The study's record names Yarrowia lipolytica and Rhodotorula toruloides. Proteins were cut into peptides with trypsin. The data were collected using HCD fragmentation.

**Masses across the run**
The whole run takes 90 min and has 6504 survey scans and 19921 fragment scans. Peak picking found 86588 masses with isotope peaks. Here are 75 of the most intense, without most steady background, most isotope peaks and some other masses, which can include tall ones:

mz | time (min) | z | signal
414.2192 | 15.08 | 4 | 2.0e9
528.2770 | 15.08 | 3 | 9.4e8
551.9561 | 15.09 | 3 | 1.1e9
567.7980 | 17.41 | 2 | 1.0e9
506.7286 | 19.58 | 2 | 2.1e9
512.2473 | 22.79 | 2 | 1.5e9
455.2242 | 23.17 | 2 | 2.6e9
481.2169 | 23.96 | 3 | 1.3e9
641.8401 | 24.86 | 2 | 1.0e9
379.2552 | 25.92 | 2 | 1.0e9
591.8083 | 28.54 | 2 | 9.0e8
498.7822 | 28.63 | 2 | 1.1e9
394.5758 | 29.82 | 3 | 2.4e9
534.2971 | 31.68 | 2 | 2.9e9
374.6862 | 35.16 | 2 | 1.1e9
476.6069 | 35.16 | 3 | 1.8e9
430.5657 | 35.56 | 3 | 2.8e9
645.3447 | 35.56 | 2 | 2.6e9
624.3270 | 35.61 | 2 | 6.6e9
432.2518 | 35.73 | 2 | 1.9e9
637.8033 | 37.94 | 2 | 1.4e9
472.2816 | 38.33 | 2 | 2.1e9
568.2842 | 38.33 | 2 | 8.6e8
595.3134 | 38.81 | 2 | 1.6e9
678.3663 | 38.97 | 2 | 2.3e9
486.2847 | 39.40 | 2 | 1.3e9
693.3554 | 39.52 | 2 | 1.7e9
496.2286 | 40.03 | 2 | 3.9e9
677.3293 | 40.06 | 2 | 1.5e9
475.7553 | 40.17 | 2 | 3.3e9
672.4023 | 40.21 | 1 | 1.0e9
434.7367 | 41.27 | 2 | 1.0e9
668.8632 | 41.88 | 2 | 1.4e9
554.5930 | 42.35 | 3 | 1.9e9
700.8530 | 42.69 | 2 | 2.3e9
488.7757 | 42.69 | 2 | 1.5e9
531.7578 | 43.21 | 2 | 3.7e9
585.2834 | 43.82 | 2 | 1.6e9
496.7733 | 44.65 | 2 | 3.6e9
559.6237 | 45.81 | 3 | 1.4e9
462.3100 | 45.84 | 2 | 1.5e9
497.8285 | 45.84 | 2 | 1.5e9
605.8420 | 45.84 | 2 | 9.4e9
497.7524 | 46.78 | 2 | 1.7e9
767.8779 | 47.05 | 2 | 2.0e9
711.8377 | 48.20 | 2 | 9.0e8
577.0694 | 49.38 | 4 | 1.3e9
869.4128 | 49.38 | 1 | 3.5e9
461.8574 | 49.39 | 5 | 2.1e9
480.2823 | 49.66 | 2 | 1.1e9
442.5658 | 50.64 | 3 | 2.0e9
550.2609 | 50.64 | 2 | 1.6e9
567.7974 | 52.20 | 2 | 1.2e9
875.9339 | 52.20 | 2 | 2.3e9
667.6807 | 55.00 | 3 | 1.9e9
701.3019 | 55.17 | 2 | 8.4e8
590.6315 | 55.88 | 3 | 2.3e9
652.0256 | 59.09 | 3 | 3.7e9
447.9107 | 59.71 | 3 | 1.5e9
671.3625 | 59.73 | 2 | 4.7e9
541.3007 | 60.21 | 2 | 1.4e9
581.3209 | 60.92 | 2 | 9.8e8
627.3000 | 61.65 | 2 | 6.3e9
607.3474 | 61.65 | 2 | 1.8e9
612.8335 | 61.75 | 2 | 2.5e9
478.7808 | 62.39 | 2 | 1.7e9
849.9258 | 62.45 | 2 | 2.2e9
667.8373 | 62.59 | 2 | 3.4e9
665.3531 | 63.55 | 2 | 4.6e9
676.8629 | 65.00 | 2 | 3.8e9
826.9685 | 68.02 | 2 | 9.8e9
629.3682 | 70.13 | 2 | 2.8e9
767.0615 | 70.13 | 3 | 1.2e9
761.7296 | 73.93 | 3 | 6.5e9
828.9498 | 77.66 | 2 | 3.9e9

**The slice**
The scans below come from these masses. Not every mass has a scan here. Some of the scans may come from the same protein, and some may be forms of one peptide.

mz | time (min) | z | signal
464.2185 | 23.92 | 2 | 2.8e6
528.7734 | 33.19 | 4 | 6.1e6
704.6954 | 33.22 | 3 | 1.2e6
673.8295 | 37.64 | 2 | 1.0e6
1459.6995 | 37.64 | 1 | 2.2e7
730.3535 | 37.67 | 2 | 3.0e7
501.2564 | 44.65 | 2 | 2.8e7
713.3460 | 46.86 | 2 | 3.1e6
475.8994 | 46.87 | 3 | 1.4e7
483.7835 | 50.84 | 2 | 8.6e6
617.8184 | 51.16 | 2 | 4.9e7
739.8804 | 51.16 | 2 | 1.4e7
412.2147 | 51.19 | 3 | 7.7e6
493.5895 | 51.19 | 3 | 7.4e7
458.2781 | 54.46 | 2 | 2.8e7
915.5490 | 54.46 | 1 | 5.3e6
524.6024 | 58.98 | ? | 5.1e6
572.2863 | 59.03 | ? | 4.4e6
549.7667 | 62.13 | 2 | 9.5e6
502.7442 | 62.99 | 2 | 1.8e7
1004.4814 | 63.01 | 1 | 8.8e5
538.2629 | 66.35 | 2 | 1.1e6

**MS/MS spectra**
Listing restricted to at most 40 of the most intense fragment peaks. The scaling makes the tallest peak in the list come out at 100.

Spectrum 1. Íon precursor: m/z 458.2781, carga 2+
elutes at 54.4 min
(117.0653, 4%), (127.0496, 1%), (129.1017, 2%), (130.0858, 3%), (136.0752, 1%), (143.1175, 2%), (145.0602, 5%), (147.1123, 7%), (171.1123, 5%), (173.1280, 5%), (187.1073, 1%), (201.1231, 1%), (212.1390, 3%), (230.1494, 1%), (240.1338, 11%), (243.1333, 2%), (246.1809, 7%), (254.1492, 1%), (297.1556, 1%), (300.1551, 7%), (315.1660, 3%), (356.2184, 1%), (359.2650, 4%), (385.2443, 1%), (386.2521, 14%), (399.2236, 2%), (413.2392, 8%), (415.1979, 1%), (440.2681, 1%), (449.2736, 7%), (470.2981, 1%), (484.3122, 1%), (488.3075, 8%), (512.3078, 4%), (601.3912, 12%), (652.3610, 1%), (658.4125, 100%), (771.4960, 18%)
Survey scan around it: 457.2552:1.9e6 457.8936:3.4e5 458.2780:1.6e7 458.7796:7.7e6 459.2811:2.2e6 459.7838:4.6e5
Candidate: GSIGIEIVK (0.99)
Annotated peaks: y1+ 147.11, y2+ 246.18, y3+ 359.27, y4+ 488.31, y5+ 601.39, y6+ 658.41, y7+ 771.50, y7++ 386.25, b2+ 145.06, b4+ 315.17, y1-H2O+ 129.10, y1-NH3+ 130.09, y4-H2O+ 470.30, b2-H2O+ 127.05, b3-H2O+ 240.13, b4-H2O+ 297.16, b7-H2O+ 652.36, a2+ 117.07, a3+ 230.15, p-H2O++ 449.27, IG-CO internal 143.12, IG internal 171.11, SI-CO internal 173.13, SI internal 201.12, IE internal 243.13, GIE internal 300.16, IEI internal 356.22, IGIE internal 413.24

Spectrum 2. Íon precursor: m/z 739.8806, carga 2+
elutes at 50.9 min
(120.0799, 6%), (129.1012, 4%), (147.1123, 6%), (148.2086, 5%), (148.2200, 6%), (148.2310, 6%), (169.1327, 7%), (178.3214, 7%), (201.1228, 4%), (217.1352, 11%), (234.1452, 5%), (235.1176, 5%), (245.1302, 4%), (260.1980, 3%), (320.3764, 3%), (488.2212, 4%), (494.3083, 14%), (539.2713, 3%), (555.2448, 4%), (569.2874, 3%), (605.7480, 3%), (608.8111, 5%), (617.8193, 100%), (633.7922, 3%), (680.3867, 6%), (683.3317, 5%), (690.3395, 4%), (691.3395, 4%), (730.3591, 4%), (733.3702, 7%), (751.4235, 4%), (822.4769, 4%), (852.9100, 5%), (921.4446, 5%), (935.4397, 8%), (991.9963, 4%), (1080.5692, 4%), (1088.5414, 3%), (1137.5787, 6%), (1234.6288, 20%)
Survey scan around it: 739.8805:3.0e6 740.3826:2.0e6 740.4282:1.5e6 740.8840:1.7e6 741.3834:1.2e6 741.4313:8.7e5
Candidate: LMPGGSNAAWPHIK (0.99)
Annotated peaks: y1+ 147.11, y2+ 260.20, y4+ 494.31, y5+ 680.39, y6+ 751.42, y11+ 1137.58, y11++ 569.29, y12+ 1234.63, y12++ 617.82, y13++ 683.33, b2+ 245.13, y1-H2O+ 129.10, y12-H2O++ 608.81, a2+ 217.14, PH internal 235.12

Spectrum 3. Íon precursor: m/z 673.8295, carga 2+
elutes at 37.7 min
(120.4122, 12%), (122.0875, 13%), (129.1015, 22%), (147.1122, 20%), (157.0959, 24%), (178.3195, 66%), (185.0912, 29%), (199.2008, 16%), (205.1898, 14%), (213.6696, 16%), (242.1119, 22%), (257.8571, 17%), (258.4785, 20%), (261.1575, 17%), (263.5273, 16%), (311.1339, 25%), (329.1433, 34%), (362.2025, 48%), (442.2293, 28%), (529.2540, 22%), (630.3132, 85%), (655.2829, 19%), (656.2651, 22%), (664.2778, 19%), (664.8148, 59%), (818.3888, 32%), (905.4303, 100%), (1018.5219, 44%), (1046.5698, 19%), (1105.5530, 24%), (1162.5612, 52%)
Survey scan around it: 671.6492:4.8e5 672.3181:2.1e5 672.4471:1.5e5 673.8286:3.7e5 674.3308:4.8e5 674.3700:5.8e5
Candidate: SPGSLSNDQVTNK (0.99)
Annotated peaks: y1+ 147.11, y2+ 261.16, y3+ 362.20, y7+ 818.39, y8+ 905.43, y9+ 1018.52, y10+ 1105.55, y11+ 1162.56, y12++ 630.31, b2+ 185.09, b3+ 242.11, b4+ 329.14, b5+ 442.23, b6+ 529.25, y1-H2O+ 129.10, b4-H2O+ 311.13, a2+ 157.10, p-H2O++ 664.81

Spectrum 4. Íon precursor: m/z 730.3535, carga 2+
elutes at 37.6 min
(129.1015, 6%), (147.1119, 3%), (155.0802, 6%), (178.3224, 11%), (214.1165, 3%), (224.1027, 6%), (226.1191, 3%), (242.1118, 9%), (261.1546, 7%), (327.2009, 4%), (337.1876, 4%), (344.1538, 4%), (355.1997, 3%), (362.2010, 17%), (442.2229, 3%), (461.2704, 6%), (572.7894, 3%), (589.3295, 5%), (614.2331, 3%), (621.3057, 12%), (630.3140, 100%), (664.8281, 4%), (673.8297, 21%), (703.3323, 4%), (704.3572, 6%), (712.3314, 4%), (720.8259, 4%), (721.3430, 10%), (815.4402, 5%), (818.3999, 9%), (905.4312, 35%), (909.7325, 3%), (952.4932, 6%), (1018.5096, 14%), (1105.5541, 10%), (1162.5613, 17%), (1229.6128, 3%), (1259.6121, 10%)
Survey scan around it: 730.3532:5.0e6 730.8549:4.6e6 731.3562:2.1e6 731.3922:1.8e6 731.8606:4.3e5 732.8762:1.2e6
Against scan 3, the neutral mass is about 113.05 Da heavier. The two peak together, so the shorter may have broken off the longer in the ion source. Shared peaks include that scan's y2+, y3+, y7+, y8+, y9+, y10+, y11+ and y12++.
Candidate: [Acetyl]-ASPGSLSNDQVTNK (0.99)
Annotated peaks: y1+ 147.11, y2+ 261.15, y3+ 362.20, y4+ 461.27, y5+ 589.33, y6+ 704.36, y7+ 818.40, y8+ 905.43, y9+ 1018.51, y10+ 1105.55, y11+ 1162.56, y12+ 1259.61, y12++ 630.31, y13++ 673.83, y1-H2O+ 129.10, y11-H2O++ 572.79, y12-H2O++ 621.31, y13-H2O++ 664.83, p-H2O++ 721.34, PG internal 155.08, SPG-H2O internal 224.10, SPG internal 242.11, PGSL internal 355.20

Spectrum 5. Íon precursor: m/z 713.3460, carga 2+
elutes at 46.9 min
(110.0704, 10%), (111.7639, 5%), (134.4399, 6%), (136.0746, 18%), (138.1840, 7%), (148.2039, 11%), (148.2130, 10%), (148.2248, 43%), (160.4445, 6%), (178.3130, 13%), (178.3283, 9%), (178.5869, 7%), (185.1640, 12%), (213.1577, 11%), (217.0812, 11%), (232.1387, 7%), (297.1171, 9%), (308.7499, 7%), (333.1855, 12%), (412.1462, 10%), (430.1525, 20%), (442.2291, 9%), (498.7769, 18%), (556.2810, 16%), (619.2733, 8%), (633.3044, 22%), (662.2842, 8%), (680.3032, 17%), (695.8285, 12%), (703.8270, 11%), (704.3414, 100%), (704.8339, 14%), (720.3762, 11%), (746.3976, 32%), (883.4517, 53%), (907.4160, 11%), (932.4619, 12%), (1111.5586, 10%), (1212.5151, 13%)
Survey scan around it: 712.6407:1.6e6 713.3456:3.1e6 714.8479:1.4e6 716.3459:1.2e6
Candidate: EGQDIHINWTGR (0.99)
Annotated peaks: y2+ 232.14, y3+ 333.19, y5+ 633.30, y6+ 746.40, y7+ 883.45, y7++ 442.23, y8++ 498.78, y9+ 1111.56, y9++ 556.28, b4+ 430.15, b6+ 680.30, b8+ 907.42, b3-H2O+ 297.12, b4-H2O+ 412.15, b6-H2O+ 662.28, p-H2O++ 704.34, p-NH3++ 704.83, imm(H) 110.07

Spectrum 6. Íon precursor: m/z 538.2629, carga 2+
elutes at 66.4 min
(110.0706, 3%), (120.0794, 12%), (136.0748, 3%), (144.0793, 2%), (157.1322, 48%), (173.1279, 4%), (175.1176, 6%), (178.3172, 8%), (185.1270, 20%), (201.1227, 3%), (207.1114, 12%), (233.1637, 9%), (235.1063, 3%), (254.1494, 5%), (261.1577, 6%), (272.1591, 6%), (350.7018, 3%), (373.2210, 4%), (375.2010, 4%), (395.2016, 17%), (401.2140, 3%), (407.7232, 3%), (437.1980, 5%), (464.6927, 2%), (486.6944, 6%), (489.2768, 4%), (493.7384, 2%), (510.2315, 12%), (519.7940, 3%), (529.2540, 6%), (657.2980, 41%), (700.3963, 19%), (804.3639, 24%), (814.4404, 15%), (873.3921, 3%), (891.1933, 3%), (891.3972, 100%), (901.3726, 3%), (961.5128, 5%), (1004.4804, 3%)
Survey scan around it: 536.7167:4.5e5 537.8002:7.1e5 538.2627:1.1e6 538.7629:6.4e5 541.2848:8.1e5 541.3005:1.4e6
Candidate: ALSFFDGYR (0.99)
Annotated peaks: y1+ 175.12, y3+ 395.20, y4+ 510.23, y5+ 657.30, y6+ 804.36, y7+ 891.40, y8+ 1004.48, b2+ 185.13, b3+ 272.16, y7-H2O+ 873.39, y7-H2O++ 437.20, y8-H2O++ 493.74, b3-H2O+ 254.15, b4-H2O+ 401.21, a2+ 157.13, p-H2O++ 529.25, LS-CO internal 173.13, LS internal 201.12, SF-CO internal 207.11, SF internal 235.11, imm(F) 120.08, imm(Y) 136.07

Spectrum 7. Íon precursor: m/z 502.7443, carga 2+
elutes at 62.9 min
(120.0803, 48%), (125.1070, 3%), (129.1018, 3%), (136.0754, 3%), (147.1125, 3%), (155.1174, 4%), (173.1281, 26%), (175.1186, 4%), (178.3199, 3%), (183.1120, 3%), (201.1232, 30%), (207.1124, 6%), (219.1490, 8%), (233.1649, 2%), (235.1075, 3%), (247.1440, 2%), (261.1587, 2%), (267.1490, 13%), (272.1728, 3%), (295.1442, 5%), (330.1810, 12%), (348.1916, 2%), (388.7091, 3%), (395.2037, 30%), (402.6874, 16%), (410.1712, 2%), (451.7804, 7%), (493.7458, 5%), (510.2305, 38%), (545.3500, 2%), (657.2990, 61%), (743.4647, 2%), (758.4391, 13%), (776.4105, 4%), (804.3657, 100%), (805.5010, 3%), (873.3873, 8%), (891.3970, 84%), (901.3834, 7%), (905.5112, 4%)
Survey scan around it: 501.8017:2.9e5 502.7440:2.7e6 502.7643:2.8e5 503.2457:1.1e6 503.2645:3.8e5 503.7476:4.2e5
Against scan 6, this peptide measures about 71.04 Da lighter. Shared peaks include that scan's y1+, y3+, y4+, y5+, y6+ and y7+. Moved by the same mass: that scan's b3+ to 201.12 (b2+ here).
Candidate: LSFFDGYR (0.99)
Annotated peaks: y1+ 175.12, y3+ 395.20, y4+ 510.23, y5+ 657.30, y6+ 804.37, y6++ 402.69, y7+ 891.40, b2+ 201.12, b3+ 348.19, y7-H2O+ 873.39, b2-H2O+ 183.11, b3-H2O+ 330.18, a2+ 173.13, SF-CO internal 207.11, SF internal 235.11, FF-CO internal 267.15, FF internal 295.14, FFD internal 410.17, imm(F) 120.08, imm(Y) 136.08

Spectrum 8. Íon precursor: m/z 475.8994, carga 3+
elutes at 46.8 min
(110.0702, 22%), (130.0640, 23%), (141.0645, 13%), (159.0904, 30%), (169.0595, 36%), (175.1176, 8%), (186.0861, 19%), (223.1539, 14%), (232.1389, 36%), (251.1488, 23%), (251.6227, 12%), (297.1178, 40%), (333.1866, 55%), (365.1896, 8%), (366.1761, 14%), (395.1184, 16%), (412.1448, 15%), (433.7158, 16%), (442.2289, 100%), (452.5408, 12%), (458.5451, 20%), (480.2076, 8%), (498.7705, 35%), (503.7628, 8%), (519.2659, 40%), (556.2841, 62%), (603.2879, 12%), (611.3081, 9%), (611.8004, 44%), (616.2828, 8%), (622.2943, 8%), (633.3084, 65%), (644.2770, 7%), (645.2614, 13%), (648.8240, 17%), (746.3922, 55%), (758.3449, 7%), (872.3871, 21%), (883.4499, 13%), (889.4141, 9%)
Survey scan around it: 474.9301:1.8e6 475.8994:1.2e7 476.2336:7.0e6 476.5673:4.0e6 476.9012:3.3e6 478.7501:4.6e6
The same neutral mass as scan 5, in a different charge state and at about the same time. Recurring here: scan 5's y2+, y3+, y5+, y6+, y7+, y7++, y8++ and y9++.
Candidate: EGQDIHINWTGR (0.99)
Annotated peaks: y1+ 175.12, y2+ 232.14, y3+ 333.19, y4+ 519.27, y5+ 633.31, y6+ 746.39, y7+ 883.45, y7++ 442.23, y8++ 498.77, y9++ 556.28, y11++ 648.82, y4-NH3++ 251.62, y5-NH3+ 616.28, y6-NH3++ 365.19, y7-NH3++ 433.72, y10-H2O++ 611.31, y10-NH3++ 611.80, b2-H2O+ 169.06, b3-H2O+ 297.12, b4-H2O+ 412.14, b8-H2O+ 889.41, GQ internal 186.09, IH-CO internal 223.15, IH internal 251.15, DIH internal 366.18, imm(H) 110.07, imm(W) 159.09

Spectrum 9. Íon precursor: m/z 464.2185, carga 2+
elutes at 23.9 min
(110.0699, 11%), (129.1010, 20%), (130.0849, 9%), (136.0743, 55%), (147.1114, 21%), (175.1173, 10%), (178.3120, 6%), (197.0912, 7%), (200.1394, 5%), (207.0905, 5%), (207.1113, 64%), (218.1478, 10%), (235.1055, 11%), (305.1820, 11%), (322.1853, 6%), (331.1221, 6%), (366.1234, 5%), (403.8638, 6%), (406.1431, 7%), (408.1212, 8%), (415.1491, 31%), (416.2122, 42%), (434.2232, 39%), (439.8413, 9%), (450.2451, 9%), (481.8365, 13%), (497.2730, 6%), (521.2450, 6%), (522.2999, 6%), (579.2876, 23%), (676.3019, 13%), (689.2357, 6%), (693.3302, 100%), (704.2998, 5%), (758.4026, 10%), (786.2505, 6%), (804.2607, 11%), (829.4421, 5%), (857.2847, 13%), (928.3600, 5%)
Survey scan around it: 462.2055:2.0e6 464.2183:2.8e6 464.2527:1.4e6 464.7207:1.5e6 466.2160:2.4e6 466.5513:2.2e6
Candidate: AYNEQFR (0.99)
Annotated peaks: y1+ 175.12, y2+ 322.19, y3+ 450.25, y4+ 579.29, y5+ 693.33, b2+ 235.11, y5-NH3+ 676.30, a2+ 207.11, imm(Y) 136.07

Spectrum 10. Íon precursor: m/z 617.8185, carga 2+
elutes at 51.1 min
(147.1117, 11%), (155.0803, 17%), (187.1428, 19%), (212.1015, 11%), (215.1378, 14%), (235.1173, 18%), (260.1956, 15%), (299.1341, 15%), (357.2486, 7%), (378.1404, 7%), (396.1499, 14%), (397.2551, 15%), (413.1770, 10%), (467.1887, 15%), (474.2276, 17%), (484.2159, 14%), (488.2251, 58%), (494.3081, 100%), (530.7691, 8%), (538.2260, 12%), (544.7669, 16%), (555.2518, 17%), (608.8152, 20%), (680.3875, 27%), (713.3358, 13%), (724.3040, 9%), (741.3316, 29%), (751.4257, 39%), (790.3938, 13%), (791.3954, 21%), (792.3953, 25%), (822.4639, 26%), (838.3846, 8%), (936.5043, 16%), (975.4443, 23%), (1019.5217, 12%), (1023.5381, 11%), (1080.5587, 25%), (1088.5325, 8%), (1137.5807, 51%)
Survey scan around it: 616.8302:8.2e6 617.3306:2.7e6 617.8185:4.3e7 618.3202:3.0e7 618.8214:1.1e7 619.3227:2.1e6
Compared with scan 2, the neutral mass is about 244.12 Da lighter. The two peak together, so the shorter may have broken off the longer in the ion source. Recurring here: that scan's y1+, y2+, y4+, y5+, y6+ and y11+.
Candidate: PGGSNAAWPHIK (0.99)
Annotated peaks: y1+ 147.11, y2+ 260.20, y3+ 397.26, y4+ 494.31, y5+ 680.39, y6+ 751.43, y7+ 822.46, y8+ 936.50, y9+ 1023.54, y10+ 1080.56, y11+ 1137.58, b2+ 155.08, b3+ 212.10, b4+ 299.13, b5+ 413.18, b6+ 484.22, b7+ 555.25, b8+ 741.33, b9+ 838.38, b10+ 975.44, b10++ 488.23, b11+ 1088.53, b11++ 544.77, b5-NH3+ 396.15, b6-NH3+ 467.19, b7-NH3+ 538.23, b8-NH3+ 724.30, a8+ 713.34, p-H2O++ 608.82, PH internal 235.12

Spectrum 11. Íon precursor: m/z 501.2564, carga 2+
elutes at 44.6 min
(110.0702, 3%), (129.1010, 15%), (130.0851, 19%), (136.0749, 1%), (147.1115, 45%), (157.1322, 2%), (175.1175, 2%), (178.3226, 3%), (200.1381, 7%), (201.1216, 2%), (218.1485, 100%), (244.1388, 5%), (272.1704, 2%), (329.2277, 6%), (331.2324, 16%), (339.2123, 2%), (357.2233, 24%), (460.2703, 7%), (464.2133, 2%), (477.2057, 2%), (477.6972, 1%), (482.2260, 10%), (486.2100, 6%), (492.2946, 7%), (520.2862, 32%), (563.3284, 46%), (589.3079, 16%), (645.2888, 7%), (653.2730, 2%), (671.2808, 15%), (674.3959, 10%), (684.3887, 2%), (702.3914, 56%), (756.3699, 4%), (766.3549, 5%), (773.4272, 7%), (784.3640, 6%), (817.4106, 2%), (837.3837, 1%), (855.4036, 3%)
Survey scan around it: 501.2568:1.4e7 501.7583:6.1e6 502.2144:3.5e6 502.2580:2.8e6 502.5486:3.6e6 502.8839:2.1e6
Candidate: RSIYC[Trioxidation]IAK (0.90)
Annotated peaks: y1+ 147.11, y2+ 218.15, y3+ 331.23, y4+ 482.23, y5+ 645.29, b2+ 244.14, b3+ 357.22, b4+ 520.29, b5+ 671.28, b6+ 784.36, b7+ 855.40, y1-H2O+ 129.10, y1-NH3+ 130.09, y2-H2O+ 200.14, y2-NH3+ 201.12, y4-H2O+ 464.21, b3-H2O+ 339.21, b5-H2O+ 653.27, b6-H2O+ 766.35, b7-H2O+ 837.38, a3+ 329.23, a4+ 492.29, a6+ 756.37, imm(Y) 136.07

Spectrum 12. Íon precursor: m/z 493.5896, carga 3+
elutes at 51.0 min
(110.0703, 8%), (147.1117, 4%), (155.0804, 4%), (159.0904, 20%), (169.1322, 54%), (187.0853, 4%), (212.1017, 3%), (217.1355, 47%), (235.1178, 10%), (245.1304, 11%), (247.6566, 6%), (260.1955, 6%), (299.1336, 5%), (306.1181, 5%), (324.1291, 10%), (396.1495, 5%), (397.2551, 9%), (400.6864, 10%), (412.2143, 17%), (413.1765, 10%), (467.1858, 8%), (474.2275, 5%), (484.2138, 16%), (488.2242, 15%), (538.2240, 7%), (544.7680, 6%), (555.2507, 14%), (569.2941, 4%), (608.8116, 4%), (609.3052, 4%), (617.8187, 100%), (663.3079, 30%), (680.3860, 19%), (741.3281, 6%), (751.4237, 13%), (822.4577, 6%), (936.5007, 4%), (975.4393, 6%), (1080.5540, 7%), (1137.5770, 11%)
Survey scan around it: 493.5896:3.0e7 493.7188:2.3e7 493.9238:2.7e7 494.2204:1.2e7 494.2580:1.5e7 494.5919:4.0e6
The same neutral mass as scan 2, in a different charge state and at about the same time. Shared peaks include that scan's b2+, y1+, y2+, y5+, y6+, y11+, y11++ and y12++.
Candidate: LMPGGSNAAWPHIK (0.99)
Annotated peaks: y1+ 147.11, y2+ 260.20, y3+ 397.26, y4++ 247.66, y5+ 680.39, y6+ 751.42, y7+ 822.46, y8+ 936.50, y10+ 1080.55, y11+ 1137.58, y11++ 569.29, y12++ 617.82, y12+++ 412.21, b2+ 245.13, y12-H2O++ 608.81, y12-NH3++ 609.31, a2+ 217.14, PG internal 155.08, PGG internal 212.10, PH internal 235.12, PGGS internal 299.13, PGGSN internal 413.18, PGGSNA internal 484.21, imm(H) 110.07, imm(W) 159.09

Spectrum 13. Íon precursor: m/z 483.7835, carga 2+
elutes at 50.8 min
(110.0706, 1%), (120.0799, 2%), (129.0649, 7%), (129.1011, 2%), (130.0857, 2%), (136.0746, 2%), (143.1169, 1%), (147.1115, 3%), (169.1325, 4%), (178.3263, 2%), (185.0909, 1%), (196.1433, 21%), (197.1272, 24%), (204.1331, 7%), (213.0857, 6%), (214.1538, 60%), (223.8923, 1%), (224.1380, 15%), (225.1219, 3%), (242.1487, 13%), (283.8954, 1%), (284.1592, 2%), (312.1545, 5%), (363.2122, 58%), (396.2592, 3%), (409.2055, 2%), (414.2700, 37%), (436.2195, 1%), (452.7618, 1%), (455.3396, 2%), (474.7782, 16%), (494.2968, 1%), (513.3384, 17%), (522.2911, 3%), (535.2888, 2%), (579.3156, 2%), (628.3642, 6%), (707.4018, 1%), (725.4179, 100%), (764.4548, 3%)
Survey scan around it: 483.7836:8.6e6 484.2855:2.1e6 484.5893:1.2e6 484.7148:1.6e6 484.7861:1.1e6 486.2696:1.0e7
Candidate: QIPDVPLGK (0.99)
Annotated peaks: y1+ 147.11, y2+ 204.13, y4+ 414.27, y5+ 513.34, y6+ 628.36, y7+ 725.42, y7++ 363.21, b2+ 242.15, y1-H2O+ 129.10, y1-NH3+ 130.09, y4-H2O+ 396.26, y7-H2O+ 707.40, b2-H2O+ 224.14, b2-NH3+ 225.12, b4-H2O+ 436.22, b5-H2O+ 535.29, a2+ 214.15, p-H2O++ 474.78, VP-CO internal 169.13, PD-CO internal 185.09, VP internal 197.13, PD internal 213.09, PDV internal 312.15, PDVP internal 409.21, PDVPL internal 522.29, PDVPLG internal 579.32

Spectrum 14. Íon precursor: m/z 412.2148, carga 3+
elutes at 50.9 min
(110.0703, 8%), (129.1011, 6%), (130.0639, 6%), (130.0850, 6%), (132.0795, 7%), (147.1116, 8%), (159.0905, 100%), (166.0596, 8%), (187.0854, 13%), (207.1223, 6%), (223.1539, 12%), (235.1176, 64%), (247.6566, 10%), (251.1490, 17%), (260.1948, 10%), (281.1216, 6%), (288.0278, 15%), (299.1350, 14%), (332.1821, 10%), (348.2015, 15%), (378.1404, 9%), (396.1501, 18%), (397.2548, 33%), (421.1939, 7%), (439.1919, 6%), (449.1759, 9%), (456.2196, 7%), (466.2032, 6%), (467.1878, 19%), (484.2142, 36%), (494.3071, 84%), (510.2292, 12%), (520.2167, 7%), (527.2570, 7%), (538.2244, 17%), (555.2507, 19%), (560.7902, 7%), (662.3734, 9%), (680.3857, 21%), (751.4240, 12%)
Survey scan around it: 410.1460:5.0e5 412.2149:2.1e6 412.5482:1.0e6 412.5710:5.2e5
Same neutral mass as scan 10, at another charge and at about the same time. The peaks in common include that scan's b6+, b7+, y1+, y2+, y3+, y4+, y5+ and y6+.
Candidate: PGGSNAAWPHIK (0.99)
Annotated peaks: y1+ 147.11, y2+ 260.19, y3+ 397.25, y4+ 494.31, y4++ 247.66, y5+ 680.39, y6+ 751.42, b4+ 299.14, b6+ 484.21, b7+ 555.25, y1-H2O+ 129.10, y1-NH3+ 130.09, y5-NH3++ 332.18, b4-H2O+ 281.12, b5-NH3+ 396.15, b6-H2O+ 466.20, b6-NH3+ 467.19, b7-NH3+ 538.22, a6+ 456.22, a7+ 527.26, PH-CO internal 207.12, HI-CO internal 223.15, PH internal 235.12, HI internal 251.15, PHI internal 348.20, WPH internal 421.19, imm(H) 110.07, imm(W) 159.09

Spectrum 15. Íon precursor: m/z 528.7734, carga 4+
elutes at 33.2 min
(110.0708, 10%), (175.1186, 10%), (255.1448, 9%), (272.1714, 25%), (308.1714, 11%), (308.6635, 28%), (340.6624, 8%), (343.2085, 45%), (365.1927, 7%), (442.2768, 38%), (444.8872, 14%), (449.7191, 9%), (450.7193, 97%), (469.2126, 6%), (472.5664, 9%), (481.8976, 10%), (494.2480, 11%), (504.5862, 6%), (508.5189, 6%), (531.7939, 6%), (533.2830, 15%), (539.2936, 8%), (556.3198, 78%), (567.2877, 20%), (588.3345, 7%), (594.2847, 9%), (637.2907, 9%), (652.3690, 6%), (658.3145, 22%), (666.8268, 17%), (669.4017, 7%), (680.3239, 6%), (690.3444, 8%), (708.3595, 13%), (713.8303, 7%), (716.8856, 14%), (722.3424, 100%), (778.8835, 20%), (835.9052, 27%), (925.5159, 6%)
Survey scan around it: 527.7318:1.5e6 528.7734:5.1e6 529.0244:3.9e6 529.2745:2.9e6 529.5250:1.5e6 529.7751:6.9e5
Candidate: VAHGPAM[Oxidation]EQIHQQINVAPR (0.99)
Annotated peaks: y1+ 175.12, y2+ 272.17, y3+ 343.21, y4+ 442.28, y5+ 556.32, y6+ 669.40, y8+ 925.52, y9++ 531.79, y10++ 588.33, y11++ 652.37, y12++ 716.89, b3+ 308.17, b4+ 365.19, b6+ 533.28, b7+ 680.32, b7++ 340.66, b9++ 469.21, b11++ 594.28, b12++ 658.31, b13++ 722.34, b13+++ 481.90, b14++ 778.88, b15++ 835.91, y2-NH3+ 255.14, y5-NH3+ 539.29, b13-NH3++ 713.83, imm(H) 110.07

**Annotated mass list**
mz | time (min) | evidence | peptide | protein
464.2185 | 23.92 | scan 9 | AYNEQFR | Fatty acid synthase subunit alpha (A0A0K3C4G6)
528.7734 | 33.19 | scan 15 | VAHGPAM[Oxidation]EQIHQQINVAPR | Fatty acid synthase subunit alpha (A0A0K3C4G6)
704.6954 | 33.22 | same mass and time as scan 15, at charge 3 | VAHGPAM[Oxidation]EQIHQQINVAPR | Fatty acid synthase subunit alpha (A0A0K3C4G6)
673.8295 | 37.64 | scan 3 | SPGSLSNDQVTNK | FGENESH: predicted gene_3.244 protein (A0A0K3CBC3)
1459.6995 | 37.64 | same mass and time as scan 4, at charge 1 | [Acetyl]-ASPGSLSNDQVTNK | FGENESH: predicted gene_3.244 protein (A0A0K3CBC3)
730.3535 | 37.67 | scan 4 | [Acetyl]-ASPGSLSNDQVTNK | FGENESH: predicted gene_3.244 protein (A0A0K3CBC3)
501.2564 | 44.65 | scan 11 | RSIYC[Trioxidation]IAK | Fatty acid synthase subunit alpha (A0A0K3C4G6)
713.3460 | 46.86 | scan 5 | EGQDIHINWTGR | 6-phosphogluconate dehydrogenase, decarboxylating (A0A2T0A6H7)
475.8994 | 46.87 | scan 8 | EGQDIHINWTGR | 6-phosphogluconate dehydrogenase, decarboxylating (A0A2T0A6H7)
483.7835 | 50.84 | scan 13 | QIPDVPLGK | Fatty acid synthase subunit alpha (A0A0K3C4G6)
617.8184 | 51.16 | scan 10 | PGGSNAAWPHIK | 6-phosphogluconate dehydrogenase, decarboxylating (A0A2T0A6H7)
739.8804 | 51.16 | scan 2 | LMPGGSNAAWPHIK | 6-phosphogluconate dehydrogenase, decarboxylating (A0A2T0A6H7)
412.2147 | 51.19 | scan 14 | PGGSNAAWPHIK | 6-phosphogluconate dehydrogenase, decarboxylating (A0A2T0A6H7)
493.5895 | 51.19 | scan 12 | LMPGGSNAAWPHIK | 6-phosphogluconate dehydrogenase, decarboxylating (A0A2T0A6H7)
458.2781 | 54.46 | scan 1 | GSIGIEIVK | Fatty acid synthase subunit alpha (A0A0K3C4G6)
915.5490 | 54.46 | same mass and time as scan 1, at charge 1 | GSIGIEIVK | Fatty acid synthase subunit alpha (A0A0K3C4G6)
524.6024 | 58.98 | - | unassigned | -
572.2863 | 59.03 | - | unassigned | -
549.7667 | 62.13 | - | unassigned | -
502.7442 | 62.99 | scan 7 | LSFFDGYR | 6-phosphogluconate dehydrogenase, decarboxylating (A0A2T0A6H7)
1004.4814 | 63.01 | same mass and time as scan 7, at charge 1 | LSFFDGYR | 6-phosphogluconate dehydrogenase, decarboxylating (A0A2T0A6H7)
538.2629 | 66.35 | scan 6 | ALSFFDGYR | 6-phosphogluconate dehydrogenase, decarboxylating (A0A2T0A6H7)

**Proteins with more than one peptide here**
- Scans 1, 9, 11, 13 and 15: 5 peptides of Fatty acid synthase subunit alpha (FGENESH: predicted gene_1.360, A0A0K3C4G6). These scans cover residues 962-969, 1235-1243, 1741-1749, 2020-2038 and 2606-2612 of its 2928 residues.
- Scans 2, 5, 6, 7, 8, 10, 12 and 14: 5 peptides of 6-phosphogluconate dehydrogenase, decarboxylating (AAT19DRAFT_15167, A0A2T0A6H7). These scans cover residues 143-156, 427-435 and 469-480 of its 491 residues.
- Scans 3 and 4: 2 peptides of FGENESH: predicted gene_3.244 protein (FGENESH: predicted gene_3.244, A0A0K3CBC3). These scans cover residues 2-15 of its 891 residues.